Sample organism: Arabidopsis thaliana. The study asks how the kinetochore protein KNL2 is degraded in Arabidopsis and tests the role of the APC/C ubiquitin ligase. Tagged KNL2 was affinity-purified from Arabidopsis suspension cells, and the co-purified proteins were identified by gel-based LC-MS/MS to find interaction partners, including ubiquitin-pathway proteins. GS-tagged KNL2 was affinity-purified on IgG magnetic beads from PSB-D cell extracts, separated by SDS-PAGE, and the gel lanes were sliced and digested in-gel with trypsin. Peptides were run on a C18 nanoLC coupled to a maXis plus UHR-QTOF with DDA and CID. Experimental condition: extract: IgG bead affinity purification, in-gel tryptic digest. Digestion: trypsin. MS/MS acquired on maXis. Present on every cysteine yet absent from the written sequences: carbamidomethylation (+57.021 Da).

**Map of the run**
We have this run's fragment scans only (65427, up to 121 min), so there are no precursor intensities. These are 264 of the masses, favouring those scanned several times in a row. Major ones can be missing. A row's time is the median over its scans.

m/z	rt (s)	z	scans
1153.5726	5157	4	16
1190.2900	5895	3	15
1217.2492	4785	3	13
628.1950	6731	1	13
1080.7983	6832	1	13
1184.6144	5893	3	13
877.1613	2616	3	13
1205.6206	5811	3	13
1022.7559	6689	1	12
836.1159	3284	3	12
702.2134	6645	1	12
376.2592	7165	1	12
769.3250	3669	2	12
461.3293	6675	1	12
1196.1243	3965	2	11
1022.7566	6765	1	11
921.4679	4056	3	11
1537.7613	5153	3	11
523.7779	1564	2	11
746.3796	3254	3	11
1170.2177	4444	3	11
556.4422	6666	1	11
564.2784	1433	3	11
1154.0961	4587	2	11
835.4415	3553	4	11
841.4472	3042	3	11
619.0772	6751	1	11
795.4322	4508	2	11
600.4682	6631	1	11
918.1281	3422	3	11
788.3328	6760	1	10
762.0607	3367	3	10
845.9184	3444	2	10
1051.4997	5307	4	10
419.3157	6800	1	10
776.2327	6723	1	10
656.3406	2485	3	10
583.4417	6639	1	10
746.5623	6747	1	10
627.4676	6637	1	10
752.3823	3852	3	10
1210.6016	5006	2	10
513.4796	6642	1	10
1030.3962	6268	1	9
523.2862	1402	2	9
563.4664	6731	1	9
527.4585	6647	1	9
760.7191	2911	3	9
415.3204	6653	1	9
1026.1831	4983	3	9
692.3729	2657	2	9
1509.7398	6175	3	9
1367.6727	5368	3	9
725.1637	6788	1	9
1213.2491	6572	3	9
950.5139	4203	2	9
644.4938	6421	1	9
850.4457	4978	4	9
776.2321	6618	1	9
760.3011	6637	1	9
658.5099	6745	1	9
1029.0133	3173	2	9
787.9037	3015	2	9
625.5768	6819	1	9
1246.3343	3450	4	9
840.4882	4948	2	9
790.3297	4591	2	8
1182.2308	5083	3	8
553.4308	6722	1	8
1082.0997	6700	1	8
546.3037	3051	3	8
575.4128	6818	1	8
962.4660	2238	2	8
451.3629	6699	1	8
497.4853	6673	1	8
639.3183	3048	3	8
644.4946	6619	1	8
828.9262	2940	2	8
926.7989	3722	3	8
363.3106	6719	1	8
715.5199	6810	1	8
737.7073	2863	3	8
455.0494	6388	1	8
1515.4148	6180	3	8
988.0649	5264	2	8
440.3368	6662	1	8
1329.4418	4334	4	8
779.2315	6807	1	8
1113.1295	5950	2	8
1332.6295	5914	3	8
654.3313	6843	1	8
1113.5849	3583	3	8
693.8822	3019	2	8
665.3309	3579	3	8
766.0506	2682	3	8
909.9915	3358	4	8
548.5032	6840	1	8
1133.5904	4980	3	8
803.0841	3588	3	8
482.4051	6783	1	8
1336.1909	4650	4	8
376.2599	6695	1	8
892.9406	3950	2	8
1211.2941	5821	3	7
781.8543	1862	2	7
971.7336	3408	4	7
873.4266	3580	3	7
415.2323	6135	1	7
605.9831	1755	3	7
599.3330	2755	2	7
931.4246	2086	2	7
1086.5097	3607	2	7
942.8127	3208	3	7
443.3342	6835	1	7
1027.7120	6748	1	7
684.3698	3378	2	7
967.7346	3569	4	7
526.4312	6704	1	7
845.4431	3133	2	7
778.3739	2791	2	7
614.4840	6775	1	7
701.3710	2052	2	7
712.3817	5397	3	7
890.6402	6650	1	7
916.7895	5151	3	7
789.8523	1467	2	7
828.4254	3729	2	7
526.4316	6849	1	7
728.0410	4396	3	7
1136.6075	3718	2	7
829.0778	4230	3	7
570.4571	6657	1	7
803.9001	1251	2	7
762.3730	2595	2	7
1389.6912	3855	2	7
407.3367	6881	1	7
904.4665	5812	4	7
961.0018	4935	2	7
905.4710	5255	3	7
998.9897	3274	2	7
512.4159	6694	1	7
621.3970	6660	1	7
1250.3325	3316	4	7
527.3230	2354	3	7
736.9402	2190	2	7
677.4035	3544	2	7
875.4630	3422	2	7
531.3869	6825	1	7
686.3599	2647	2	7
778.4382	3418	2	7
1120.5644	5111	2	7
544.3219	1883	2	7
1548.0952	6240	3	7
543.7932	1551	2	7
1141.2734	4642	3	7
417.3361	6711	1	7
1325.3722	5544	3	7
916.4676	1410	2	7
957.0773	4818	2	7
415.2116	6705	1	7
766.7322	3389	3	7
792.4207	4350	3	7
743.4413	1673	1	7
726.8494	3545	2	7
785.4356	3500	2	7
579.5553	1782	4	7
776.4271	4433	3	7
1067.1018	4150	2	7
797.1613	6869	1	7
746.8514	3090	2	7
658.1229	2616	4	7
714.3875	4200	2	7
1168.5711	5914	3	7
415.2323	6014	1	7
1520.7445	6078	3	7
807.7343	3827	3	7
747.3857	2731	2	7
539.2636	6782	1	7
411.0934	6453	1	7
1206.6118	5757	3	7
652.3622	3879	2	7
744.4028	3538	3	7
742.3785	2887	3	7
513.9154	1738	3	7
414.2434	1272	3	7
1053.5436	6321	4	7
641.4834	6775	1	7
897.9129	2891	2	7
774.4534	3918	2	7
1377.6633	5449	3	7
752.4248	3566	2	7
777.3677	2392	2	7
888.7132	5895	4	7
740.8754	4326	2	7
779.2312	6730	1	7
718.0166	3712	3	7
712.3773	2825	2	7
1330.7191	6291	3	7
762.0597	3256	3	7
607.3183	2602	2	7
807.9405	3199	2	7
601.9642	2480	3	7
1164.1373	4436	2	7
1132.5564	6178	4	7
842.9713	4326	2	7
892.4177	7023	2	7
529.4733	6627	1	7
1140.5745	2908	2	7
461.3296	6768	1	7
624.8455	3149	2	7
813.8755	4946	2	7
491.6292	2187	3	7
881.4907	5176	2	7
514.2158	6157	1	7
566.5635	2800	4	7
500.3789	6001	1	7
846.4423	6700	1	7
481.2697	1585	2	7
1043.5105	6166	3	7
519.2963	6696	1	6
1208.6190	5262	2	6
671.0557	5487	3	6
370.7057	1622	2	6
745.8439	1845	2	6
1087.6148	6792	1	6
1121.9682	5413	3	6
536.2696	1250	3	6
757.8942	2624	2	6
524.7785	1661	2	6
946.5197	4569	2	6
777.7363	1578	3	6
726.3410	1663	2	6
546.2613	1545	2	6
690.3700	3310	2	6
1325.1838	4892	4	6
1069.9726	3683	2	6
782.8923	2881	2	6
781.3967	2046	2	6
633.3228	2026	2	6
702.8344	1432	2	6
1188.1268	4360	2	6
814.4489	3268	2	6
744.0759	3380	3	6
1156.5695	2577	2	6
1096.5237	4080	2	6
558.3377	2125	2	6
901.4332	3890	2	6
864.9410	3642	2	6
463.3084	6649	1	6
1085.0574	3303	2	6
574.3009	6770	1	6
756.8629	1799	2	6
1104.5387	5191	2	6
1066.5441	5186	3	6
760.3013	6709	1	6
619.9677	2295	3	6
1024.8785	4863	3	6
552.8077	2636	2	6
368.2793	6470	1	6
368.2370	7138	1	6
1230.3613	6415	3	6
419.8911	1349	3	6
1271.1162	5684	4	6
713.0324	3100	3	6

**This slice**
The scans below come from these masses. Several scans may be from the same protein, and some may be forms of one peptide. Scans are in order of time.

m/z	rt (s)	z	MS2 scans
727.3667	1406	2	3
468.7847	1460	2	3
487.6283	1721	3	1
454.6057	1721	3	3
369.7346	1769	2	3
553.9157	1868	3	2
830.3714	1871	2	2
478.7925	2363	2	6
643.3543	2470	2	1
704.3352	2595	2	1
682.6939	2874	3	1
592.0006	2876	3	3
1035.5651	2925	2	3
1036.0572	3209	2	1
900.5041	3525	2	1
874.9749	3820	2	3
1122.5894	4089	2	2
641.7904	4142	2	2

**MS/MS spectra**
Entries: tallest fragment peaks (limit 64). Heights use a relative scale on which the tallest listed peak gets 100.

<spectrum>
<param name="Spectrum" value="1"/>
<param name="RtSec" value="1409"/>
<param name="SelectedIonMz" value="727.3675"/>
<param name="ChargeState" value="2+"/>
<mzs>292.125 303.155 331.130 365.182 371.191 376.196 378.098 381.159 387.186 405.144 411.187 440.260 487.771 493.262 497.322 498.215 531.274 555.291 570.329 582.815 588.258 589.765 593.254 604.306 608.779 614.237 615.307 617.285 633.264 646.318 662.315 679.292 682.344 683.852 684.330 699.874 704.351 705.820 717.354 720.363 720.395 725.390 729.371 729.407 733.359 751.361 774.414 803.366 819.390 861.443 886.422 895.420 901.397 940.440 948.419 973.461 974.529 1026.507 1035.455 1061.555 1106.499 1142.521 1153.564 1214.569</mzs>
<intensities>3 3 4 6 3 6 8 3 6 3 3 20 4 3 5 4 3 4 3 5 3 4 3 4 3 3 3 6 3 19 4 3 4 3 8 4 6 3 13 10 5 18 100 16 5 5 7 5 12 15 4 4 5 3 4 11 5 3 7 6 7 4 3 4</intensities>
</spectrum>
Leading candidate: unknown

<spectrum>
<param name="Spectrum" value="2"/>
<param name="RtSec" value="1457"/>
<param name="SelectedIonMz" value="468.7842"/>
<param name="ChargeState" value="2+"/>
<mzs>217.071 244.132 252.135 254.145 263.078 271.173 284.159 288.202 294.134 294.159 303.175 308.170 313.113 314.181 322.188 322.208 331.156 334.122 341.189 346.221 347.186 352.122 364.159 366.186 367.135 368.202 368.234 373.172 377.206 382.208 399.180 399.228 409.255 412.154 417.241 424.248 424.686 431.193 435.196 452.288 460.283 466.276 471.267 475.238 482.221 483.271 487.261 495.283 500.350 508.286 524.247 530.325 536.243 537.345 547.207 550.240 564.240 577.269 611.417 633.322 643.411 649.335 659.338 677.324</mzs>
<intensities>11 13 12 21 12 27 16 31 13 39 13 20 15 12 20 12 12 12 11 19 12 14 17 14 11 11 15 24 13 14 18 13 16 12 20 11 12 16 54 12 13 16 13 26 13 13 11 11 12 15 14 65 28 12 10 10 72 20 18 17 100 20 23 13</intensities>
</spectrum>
Leading candidate: VGHIIEIR
Confidence: very likely, 90%
Annotation: 271.173 y2-NH3+, 288.202 y2+, 294.159 b3+, 308.170 internal-GHI, 322.208 y5++, 399.228 y3-H2O+, 417.241 y3+, 530.325 y4+, 643.411 y5+

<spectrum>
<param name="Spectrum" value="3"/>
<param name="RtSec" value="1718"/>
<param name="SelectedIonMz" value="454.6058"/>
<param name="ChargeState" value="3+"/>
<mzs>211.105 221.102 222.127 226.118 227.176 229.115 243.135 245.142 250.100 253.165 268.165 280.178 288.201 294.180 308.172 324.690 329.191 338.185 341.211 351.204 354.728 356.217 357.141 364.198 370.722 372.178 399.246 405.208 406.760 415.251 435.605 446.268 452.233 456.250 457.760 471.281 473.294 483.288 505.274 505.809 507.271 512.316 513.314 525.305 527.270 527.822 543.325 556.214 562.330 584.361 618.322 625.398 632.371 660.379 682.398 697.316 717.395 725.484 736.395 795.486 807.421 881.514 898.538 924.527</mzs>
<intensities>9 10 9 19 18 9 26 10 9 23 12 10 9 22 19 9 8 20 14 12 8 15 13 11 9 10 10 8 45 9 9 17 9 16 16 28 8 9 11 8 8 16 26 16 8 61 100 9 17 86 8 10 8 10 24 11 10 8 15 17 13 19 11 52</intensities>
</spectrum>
Leading candidate: GHIIEIRPGITR
Confidence: near certain, 99%
Annotation: 227.176 internal-II, 243.135 internal-IE, 268.165 internal-PGI, 280.178 a3+, 308.172 b3+, 341.211 y6-H2O++, 356.217 internal-IIE, 406.760 y7++, 446.268 y4+, 471.281 y8++, 512.316 internal-IEIR, 525.305 y5-H2O+, 527.822 y9++, 543.325 y5+, 584.361 y10++, 682.398 y6-NH3+, 795.486 y7-NH3+, 898.538 b8-H2O+, 924.527 y8-NH3+

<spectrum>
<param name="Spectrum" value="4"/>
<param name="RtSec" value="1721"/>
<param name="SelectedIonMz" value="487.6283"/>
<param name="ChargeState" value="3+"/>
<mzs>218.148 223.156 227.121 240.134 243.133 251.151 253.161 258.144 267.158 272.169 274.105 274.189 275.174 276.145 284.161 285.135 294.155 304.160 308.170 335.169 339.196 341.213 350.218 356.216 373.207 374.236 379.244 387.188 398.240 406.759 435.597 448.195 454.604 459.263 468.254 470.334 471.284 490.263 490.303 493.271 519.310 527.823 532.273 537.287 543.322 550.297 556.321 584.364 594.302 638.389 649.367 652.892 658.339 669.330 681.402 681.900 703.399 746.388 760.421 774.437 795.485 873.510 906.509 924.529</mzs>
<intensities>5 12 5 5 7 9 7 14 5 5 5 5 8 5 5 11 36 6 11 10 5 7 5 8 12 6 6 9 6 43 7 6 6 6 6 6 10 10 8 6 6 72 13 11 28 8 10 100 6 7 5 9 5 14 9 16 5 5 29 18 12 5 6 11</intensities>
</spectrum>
Relative to scan 3, this peptide measures about 99.07 Da heavier. Recurring here: that scan's y5+, y7++, y8++, y9++ and y10++.
Leading candidate: VGHIIEIRPGITR
Confidence: near certain, 99%
Annotation: 223.156 internal-HI-CO, 243.133 internal-IE, 251.151 internal-HI, 272.169 y5++, 276.145 b3-H2O+, 294.155 b3+, 308.170 internal-GHI, 341.213 y6-H2O++, 350.218 y6++, 356.216 internal-IIE, 398.240 y7-NH3++, 406.759 y7++, 435.597 y11+++, 454.604 y12+++, 471.284 y8++, 519.310 y9-NH3++, 527.823 y9++, 543.322 y5+, 584.364 y10++, 649.367 b6+, 652.892 y11++, 681.402 y12++, 795.485 y7-NH3+, 924.529 y8-NH3+

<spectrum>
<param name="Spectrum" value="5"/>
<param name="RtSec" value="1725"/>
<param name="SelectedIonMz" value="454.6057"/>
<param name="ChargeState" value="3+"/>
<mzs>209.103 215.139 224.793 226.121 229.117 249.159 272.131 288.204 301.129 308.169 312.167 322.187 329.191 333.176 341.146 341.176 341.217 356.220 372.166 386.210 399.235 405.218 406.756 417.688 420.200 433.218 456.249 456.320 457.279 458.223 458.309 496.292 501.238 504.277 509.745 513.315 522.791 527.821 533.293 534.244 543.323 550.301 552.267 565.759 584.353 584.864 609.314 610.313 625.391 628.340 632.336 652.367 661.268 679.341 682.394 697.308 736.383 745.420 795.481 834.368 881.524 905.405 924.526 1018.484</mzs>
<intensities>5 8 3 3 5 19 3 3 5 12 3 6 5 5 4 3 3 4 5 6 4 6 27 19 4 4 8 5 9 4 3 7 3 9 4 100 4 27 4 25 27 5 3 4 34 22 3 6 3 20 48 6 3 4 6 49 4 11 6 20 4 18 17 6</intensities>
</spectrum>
Same precursor as scan 3 and at about the same time. Recurring here: that scan's b3+, y5+, y7++, y9++ and y10++.
Leading candidate: GHIIEIRPGITR
Confidence: toss-up, 55%
Annotation: 308.169 b3+, 341.217 y6-H2O++, 399.235 internal-EIR, 406.756 y7++, 527.821 y9++, 543.323 y5+, 550.301 b5+, 584.353 y10++, 682.394 y6-NH3+, 795.481 y7-NH3+, 924.526 y8-NH3+

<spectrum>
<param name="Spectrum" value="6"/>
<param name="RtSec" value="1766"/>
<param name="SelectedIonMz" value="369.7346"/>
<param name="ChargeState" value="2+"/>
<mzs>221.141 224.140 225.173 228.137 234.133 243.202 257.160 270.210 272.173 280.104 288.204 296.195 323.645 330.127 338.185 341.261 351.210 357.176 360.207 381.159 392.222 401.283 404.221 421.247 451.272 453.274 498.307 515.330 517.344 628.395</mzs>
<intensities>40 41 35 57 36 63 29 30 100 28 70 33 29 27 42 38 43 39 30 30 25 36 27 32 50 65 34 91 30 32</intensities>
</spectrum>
Leading candidate: KAPGPIR
Confidence: toss-up, 60%
Annotation: 288.204 y2+, 451.272 b5+

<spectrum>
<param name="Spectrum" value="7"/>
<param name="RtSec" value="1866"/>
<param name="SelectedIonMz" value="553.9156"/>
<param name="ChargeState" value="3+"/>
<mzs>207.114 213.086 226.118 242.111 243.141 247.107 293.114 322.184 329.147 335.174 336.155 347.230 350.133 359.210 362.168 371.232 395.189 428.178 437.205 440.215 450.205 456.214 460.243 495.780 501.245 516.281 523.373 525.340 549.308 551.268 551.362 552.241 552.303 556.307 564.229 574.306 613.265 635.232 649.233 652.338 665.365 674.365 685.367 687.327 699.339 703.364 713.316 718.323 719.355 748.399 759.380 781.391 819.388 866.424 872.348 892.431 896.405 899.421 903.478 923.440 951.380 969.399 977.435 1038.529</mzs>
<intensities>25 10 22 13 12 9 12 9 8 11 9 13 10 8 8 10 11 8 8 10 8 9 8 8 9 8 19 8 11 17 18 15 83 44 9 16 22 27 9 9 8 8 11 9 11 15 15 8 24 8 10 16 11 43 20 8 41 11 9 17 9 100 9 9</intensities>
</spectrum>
Leading candidate: SFDVNKPGSDYDGMK
Confidence: near certain, 99%
Annotation: 207.114 a2+, 242.111 internal-PGS, 329.147 internal-DVN, 335.174 y3+, 350.133 b3+, 362.168 internal-FDV, 450.205 y4+, 613.265 y5+, 635.232 internal-PGSDYD, 713.316 y13++, 872.348 y8+, 951.380 y9-H2O+, 969.399 y9+

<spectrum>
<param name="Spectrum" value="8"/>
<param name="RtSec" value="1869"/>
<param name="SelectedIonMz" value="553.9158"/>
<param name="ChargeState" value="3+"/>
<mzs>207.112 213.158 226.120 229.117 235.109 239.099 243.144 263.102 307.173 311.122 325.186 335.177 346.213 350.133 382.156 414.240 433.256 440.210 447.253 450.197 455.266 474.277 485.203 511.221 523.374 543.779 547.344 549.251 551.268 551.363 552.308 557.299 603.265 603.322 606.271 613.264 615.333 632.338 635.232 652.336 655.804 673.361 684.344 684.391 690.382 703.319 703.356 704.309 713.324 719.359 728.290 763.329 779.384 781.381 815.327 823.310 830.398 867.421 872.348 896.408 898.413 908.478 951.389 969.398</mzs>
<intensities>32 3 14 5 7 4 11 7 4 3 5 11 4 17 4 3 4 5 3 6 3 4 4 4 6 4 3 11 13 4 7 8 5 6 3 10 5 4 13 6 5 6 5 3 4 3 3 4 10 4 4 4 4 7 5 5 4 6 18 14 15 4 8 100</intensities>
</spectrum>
Same precursor as scan 7 and at about the same time. Shared peaks include scan 7's b3+, y3+, y4+, y5+, y8+, y9+ and y13++.
Leading candidate: SFDVNKPGSDYDGMK
Confidence: near certain, 99%
Annotation: 207.112 a2+, 235.109 b2+, 243.144 internal-NK, 263.102 internal-FD, 335.177 y3+, 350.133 b3+, 450.197 y4+, 485.203 y9++, 549.251 y10++, 606.271 y11++, 613.264 y5+, 635.232 internal-PGSDYD, 655.804 y12++, 704.309 y13-H2O++, 713.324 y13++, 728.290 y6+, 815.327 y7+, 872.348 y8+, 951.389 y9-H2O+, 969.398 y9+

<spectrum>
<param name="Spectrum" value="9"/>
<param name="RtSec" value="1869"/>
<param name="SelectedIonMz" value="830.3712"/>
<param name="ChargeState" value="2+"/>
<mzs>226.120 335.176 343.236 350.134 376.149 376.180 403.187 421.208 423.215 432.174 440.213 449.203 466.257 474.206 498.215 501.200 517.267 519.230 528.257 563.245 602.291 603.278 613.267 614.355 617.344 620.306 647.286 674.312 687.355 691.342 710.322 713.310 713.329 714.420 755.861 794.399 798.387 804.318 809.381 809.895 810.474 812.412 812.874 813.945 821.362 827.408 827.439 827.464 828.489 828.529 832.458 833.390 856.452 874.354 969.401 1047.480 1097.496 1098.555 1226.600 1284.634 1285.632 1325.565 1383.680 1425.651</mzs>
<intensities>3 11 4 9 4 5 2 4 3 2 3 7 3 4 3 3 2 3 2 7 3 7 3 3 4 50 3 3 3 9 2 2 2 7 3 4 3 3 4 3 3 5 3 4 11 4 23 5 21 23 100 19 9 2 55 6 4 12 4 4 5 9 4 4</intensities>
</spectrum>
Same neutral mass as scan 8, in a different charge state and at about the same time. The peaks in common include that scan's b3+, y3+, y5+, y9+ and y13++.
Leading candidate: SFDVNKPGSDYDGMK
Confidence: near certain, 99%
Annotation: 335.176 y3+, 350.134 b3+, 421.208 a4+, 423.215 b8++, 449.203 b4+, 563.245 b5+, 613.267 y5+, 647.286 y12-NH3++, 674.312 b6-NH3+, 691.342 b6+, 713.310 y13++, 821.362 p-H2O++, 827.408 b8-H2O+, 969.401 y9+, 1047.480 b10+, 1097.496 y10+, 1325.565 b12+, 1425.651 y13+

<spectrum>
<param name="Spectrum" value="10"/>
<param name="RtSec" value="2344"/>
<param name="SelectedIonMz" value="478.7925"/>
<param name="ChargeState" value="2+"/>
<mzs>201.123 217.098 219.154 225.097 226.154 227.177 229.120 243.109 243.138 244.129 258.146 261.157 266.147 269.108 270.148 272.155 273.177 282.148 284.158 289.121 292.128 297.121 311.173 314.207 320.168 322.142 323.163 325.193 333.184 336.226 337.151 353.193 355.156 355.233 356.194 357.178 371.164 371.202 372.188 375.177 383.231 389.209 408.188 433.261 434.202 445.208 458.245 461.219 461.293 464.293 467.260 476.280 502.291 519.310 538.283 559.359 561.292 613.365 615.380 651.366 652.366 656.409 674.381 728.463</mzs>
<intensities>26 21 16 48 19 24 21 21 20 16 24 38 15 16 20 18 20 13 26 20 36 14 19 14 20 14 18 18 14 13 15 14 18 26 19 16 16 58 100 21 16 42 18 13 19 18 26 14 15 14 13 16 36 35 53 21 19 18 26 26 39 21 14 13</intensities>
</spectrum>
Leading candidate: DIIIIQNK
Confidence: near certain, 99%
Annotation: 201.123 a2+, 229.120 b2+, 243.138 y4-NH3++, 244.129 y2-NH3+, 261.157 y2+, 314.207 a3+, 355.233 internal-IIQ, 356.194 internal-IQN, 371.202 y3-H2O+, 372.188 y3-NH3+, 389.209 y3+, 502.291 y4+, 615.380 y5+, 728.463 y6+

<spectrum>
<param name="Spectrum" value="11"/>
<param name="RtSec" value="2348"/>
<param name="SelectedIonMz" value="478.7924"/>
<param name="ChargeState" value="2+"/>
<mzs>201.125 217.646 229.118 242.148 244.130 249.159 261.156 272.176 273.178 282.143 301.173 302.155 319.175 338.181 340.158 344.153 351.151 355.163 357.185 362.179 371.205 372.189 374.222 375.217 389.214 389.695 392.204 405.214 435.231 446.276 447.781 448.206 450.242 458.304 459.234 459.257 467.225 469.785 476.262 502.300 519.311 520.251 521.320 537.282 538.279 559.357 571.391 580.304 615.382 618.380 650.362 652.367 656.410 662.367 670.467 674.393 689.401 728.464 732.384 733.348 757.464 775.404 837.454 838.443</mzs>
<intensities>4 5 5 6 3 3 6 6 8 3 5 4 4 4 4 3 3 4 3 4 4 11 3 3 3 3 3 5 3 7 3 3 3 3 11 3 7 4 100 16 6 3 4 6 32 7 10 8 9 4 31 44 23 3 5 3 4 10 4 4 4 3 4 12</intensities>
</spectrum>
The same precursor as scan 10 and at about the same time. Shared peaks include that scan's b2+, y2+, y3+, y4+, y5+ and y6+.
Leading candidate: DIIIIQNK
Confidence: very likely, 90%
Annotation: 201.125 a2+, 229.118 b2+, 244.130 y2-NH3+, 261.156 y2+, 371.205 y3-H2O+, 372.189 y3-NH3+, 389.214 y3+, 469.785 p-H2O++, 502.300 y4+, 615.382 y5+, 728.464 y6+

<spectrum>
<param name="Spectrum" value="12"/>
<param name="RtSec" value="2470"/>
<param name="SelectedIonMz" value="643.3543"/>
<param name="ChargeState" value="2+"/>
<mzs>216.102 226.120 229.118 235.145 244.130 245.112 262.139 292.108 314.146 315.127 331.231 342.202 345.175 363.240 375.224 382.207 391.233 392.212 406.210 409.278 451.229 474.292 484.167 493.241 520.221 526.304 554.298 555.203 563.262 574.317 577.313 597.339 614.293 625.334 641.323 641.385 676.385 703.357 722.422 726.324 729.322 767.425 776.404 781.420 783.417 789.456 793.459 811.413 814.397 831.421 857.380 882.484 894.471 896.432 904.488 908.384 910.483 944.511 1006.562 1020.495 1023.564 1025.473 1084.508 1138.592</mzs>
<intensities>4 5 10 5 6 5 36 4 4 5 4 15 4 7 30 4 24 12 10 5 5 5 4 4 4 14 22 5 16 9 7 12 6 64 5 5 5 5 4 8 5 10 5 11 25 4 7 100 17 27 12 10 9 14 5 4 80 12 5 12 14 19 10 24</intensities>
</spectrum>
Leading candidate: IDLIQENEAIK
Confidence: very likely, 90%
Annotation: 229.118 b2+, 331.231 y3+, 342.202 b3+, 574.317 y5+, 703.357 y6+, 814.397 y7-NH3+, 831.421 y7+, 944.511 y8+

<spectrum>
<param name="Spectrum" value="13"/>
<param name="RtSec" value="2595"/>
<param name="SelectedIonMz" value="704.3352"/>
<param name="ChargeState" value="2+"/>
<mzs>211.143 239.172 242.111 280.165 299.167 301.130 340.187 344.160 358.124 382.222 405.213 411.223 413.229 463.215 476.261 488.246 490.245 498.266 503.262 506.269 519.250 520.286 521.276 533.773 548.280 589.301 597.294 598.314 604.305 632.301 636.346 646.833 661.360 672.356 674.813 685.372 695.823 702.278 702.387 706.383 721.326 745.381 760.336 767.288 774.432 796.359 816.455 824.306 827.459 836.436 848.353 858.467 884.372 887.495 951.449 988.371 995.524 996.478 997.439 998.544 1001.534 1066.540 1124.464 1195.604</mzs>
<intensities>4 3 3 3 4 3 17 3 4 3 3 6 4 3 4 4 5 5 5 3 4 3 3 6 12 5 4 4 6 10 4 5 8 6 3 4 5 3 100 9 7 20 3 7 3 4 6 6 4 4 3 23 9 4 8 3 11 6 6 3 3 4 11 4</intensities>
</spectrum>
Leading candidate: unknown

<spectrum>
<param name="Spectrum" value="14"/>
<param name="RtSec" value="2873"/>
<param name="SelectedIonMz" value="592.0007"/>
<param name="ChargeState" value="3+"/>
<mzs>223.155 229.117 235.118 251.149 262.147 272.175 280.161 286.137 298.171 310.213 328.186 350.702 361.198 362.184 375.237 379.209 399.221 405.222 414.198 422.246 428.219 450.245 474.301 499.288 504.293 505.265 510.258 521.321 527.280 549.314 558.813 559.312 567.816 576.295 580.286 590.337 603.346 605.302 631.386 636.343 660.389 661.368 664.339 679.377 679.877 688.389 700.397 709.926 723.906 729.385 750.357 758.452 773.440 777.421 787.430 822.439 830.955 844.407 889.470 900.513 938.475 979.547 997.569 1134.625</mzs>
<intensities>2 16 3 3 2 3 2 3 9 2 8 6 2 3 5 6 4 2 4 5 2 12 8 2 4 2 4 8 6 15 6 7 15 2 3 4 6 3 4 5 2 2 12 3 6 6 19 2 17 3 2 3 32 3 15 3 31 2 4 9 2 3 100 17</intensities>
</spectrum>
Leading candidate: LDVAQLHPLSPEVISR
Confidence: near certain, 99%
Annotation: 223.155 internal-LH-CO, 229.117 b2+, 235.118 internal-HP, 251.149 internal-LH, 262.147 y2+, 286.137 internal-DVA, 328.186 b3+, 350.702 y6++, 375.237 y3+, 379.209 internal-QLH, 399.221 b4+, 414.198 internal-DVAQ, 450.245 internal-AQLH, 474.301 y4+, 499.288 y9++, 510.258 b5-NH3+, 527.280 b5+, 558.813 y10-H2O++, 559.312 y10-NH3++, 567.816 y10++, 603.346 y5+, 679.377 y12-H2O++, 679.877 y12-NH3++, 688.389 y12++, 700.397 y6+, 723.906 y13++, 773.440 y14++, 777.421 b7+, 787.430 y7+, 822.439 y15-NH3++, 830.955 y15++, 900.513 y8+, 979.547 y9-H2O+, 997.569 y9+, 1134.625 y10+

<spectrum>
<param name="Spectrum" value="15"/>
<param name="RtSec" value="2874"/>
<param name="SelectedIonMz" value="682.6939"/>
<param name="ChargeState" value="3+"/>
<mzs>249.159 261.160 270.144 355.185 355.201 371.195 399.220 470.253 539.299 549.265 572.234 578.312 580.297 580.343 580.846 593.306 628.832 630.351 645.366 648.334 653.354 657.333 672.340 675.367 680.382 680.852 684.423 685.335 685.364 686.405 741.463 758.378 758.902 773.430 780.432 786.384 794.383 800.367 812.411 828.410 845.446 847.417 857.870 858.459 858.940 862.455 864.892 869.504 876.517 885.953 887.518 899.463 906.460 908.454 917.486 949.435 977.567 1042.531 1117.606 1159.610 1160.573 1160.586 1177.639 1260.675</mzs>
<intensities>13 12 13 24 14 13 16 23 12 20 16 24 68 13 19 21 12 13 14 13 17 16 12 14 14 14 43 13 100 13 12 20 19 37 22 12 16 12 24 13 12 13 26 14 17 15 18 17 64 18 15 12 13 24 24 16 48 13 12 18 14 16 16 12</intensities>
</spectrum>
Leading candidate: VDQGSPSVVYQLGYHVGLK
Confidence: toss-up, 60%
Annotation: 630.351 y11-NH3++, 773.430 y7+, 780.432 y14++, 869.504 y8-NH3+, 1160.573 b11+, 1177.639 y10+

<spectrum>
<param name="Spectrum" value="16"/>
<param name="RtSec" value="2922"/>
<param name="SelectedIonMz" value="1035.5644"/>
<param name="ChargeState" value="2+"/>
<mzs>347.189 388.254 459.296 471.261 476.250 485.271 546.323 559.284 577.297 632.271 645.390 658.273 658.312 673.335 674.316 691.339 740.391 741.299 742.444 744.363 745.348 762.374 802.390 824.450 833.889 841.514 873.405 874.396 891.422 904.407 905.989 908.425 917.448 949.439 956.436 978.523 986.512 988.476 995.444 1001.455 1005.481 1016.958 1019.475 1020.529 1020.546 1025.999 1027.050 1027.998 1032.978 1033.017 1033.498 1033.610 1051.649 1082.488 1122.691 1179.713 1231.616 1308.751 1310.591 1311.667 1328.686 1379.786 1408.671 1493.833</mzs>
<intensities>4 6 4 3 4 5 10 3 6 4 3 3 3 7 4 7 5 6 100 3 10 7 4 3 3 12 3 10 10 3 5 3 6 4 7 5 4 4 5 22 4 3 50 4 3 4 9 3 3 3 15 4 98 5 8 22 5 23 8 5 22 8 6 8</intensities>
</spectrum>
Leading candidate: FITNTNAEGAPIVPVSAQLK
Confidence: near certain, 99%
Annotation: 388.254 y3+, 459.296 y4+, 476.250 b4+, 546.323 y5+, 559.284 b5-H2O+, 577.297 b5+, 645.390 y6+, 673.335 b6-H2O+, 674.316 b6-NH3+, 691.339 b6+, 742.444 y7+, 744.363 b7-H2O+, 745.348 b7-NH3+, 762.374 b7+, 841.514 y8+, 873.405 b8-H2O+, 874.396 b8-NH3+, 891.422 b8+, 1001.455 b10-H2O+, 1019.475 b10+, 1027.050 p-NH3++, 1051.649 y10+, 1122.691 y11+, 1179.713 y12+, 1308.751 y13+, 1311.667 b13-NH3+, 1328.686 b13+, 1379.786 y14+, 1493.833 y15+
Another precursor seems to contribute: LAASAASSVEVSSDPFAMEAK/2 at m/z 1034.50, with 485.271 b6+, 986.512 b11+, 995.444 y9+, 1082.488 y10+, 1310.591 y12+

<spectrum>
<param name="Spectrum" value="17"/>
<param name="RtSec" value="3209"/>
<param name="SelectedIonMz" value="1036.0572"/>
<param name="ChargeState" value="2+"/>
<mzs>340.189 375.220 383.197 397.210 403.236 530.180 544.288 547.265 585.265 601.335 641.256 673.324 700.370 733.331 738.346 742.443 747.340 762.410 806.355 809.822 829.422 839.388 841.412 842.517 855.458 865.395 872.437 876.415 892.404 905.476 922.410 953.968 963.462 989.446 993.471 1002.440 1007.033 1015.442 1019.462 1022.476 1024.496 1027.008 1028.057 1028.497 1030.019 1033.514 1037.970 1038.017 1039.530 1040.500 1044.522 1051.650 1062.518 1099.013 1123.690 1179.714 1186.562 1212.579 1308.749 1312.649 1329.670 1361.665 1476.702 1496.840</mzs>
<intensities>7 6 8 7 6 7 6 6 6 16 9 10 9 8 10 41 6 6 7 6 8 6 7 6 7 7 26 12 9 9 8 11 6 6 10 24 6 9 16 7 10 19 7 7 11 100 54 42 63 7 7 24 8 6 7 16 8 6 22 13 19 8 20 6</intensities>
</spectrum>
Leading candidate: FITNTN(+0.98)AEGAPIVPVSAQLK
Confidence: toss-up, 45%
Other candidates: FITN(+0.98)TNAEGAPIVPVSAQLK (toss-up, 40%)
These differ only in where the modification sits.
Annotation for the leading candidate: 742.443 y7+, 855.458 y17++, 892.404 b8+, 1002.440 b10-H2O+, 1051.650 y10+, 1179.714 y12+, 1212.579 b12-H2O+, 1308.749 y13+, 1312.649 b13-NH3+, 1329.670 b13+

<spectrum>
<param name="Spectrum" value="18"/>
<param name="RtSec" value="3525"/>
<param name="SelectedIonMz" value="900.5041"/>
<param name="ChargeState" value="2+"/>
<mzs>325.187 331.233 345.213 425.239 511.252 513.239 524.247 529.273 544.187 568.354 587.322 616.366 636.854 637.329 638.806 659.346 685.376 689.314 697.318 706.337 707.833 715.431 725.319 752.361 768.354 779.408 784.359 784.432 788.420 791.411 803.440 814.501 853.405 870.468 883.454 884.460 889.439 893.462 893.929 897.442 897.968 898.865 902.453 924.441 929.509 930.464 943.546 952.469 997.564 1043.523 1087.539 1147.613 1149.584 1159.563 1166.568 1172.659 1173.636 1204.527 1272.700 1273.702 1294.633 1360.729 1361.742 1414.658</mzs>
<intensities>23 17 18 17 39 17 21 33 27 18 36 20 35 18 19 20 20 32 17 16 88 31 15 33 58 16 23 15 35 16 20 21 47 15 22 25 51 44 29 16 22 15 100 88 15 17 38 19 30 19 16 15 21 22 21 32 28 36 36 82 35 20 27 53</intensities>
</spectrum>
Leading candidate: unidentified

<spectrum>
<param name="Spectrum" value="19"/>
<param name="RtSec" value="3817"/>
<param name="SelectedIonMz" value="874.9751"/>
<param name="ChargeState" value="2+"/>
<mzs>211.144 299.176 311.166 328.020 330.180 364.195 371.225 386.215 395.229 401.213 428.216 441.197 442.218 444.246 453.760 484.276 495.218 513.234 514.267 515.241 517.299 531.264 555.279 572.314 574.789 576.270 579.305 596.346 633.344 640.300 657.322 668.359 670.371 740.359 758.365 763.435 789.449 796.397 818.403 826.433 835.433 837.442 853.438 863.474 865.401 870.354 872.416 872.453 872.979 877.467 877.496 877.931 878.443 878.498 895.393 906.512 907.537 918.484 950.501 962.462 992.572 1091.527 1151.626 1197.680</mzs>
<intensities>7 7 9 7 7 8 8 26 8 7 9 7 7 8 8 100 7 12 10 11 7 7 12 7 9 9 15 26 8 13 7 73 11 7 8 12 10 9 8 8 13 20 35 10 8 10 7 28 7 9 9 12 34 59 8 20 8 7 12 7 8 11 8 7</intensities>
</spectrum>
Leading candidate: GQIEAGTTIPIPSPPSLA
Confidence: very likely, 90%
Annotation: 299.176 b3+, 395.229 internal-PIPS, 428.216 b4+, 484.276 y5+, 640.300 b7-NH3+, 657.322 b7+, 668.359 y7+, 740.359 b8-H2O+, 758.365 b8+, 763.435 y8-H2O+, 853.438 b9-H2O+, 878.498 y9+, 950.501 b10-H2O+

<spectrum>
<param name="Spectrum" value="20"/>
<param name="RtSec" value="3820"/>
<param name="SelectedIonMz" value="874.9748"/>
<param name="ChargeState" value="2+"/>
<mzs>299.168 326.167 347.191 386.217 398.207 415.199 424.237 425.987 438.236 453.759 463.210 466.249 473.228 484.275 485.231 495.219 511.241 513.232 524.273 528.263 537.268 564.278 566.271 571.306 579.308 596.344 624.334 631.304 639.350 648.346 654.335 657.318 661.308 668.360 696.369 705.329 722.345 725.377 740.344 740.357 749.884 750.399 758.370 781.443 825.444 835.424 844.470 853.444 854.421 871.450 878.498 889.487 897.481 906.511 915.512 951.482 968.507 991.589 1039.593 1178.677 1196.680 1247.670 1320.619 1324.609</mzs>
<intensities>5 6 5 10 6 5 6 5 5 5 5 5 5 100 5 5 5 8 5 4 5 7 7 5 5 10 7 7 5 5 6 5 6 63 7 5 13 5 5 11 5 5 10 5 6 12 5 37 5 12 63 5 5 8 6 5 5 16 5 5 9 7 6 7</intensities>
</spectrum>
Same precursor as scan 19 and at about the same time. The peaks in common include scan 19's b3+, b7+, b8+, y5+, y7+ and y9+.
Leading candidate: GQIEAGTTIPIPSPPSLA
Confidence: very likely, 90%
Annotation: 299.168 b3+, 484.275 y5+, 571.306 y6+, 579.308 internal-PSPPSL, 657.318 b7+, 668.360 y7+, 740.357 b8-H2O+, 758.370 b8+, 781.443 y8+, 853.444 b9-H2O+, 854.421 b9-NH3+, 871.450 b9+, 878.498 y9+, 951.482 b10-NH3+, 968.507 b10+, 991.589 y10+, 1247.670 b13-H2O+

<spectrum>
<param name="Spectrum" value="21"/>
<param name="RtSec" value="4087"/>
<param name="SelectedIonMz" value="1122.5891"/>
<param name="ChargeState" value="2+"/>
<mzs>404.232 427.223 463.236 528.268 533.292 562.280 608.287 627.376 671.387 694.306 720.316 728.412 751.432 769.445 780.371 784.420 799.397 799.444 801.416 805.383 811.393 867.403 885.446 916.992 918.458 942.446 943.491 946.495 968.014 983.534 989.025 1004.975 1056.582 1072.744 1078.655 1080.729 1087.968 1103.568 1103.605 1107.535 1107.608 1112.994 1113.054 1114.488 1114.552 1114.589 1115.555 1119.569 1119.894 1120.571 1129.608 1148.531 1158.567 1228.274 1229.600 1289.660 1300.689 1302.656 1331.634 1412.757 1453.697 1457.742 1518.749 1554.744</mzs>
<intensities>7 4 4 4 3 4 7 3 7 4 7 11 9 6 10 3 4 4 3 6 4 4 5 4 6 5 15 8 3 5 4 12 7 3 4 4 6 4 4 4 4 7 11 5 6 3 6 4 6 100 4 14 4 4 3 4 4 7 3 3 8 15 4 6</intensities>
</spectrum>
Leading candidate: not identified

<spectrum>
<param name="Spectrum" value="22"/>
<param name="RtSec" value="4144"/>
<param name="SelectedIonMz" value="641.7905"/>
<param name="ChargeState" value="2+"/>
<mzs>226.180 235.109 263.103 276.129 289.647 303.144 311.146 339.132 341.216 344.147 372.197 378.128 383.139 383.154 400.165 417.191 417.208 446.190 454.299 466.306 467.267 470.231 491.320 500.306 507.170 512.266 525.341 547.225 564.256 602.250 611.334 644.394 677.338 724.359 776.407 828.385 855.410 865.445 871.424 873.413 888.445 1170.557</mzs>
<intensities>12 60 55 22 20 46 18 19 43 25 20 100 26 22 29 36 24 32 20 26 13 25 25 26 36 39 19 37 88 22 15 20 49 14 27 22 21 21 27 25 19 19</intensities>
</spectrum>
Leading candidate: FDDESRDSRR
Confidence: very likely, 85%
Annotation: 235.109 a2+, 263.103 b2+, 378.128 b3+, 507.170 b4+, 776.407 y6+, 888.445 y7-NH3+

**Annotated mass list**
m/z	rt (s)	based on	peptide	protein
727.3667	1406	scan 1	unknown	-
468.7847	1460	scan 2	VGHIIEIR	protein-synthesizing GTPase (A0A7G2ED57)
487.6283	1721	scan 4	VGHIIEIRPGITR	protein-synthesizing GTPase (A0A7G2ED57)
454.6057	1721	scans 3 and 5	GHIIEIRPGITR	protein-synthesizing GTPase (A0A7G2ED57)
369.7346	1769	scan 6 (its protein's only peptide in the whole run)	KAPGPIR (uncertain)	non-specific serine/threonine protein kinase (A0A7G2FDB0), if the peptide is right (rests on one peptide)
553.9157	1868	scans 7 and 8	SFDVNKPGSDYDGMK	protein-synthesizing GTPase (A0A7G2ED57)
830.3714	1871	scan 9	SFDVNKPGSDYDGMK	protein-synthesizing GTPase (A0A7G2ED57)
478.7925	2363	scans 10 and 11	DIIIIQNK	protein-synthesizing GTPase (A0A7G2ED57)
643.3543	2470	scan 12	IDLIQENEAIK	protein-synthesizing GTPase (A0A7G2ED57)
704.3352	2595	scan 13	unknown	-
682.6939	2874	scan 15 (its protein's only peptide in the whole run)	VDQGSPSVVYQLGYHVGLK (uncertain)	TMN8, if the peptide is right (rests on one peptide)
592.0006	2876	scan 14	LDVAQLHPLSPEVISR	protein-synthesizing GTPase (A0A7G2ED57)
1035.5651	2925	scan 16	FITNTNAEGAPIVPVSAQLK	protein-synthesizing GTPase (A0A7G2ED57)
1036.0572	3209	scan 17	FITNTN(+0.98)AEGAPIVPVSAQLK (site uncertain)	protein-synthesizing GTPase (A0A7G2ED57)
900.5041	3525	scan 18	unknown	-
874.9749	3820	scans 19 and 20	GQIEAGTTIPIPSPPSLA	protein-synthesizing GTPase (A0A7G2ED57)
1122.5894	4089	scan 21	unknown	-
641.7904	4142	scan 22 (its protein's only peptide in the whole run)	FDDESRDSRR	FMOGS-OX2 (rests on one peptide)

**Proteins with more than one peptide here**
- Scans 2, 3, 4, 7, 8, 9, 10, 11, 12, 14, 16, 17, 19 and 20: 9 peptides of protein-synthesizing GTPase (AT9943_LOCUS7068, A0A7G2ED57). These scans cover residues 20-35, 180-198, 206-225, 257-271, 286-298 and 453-470 of its 470 residues. Scan 5 may belong here too.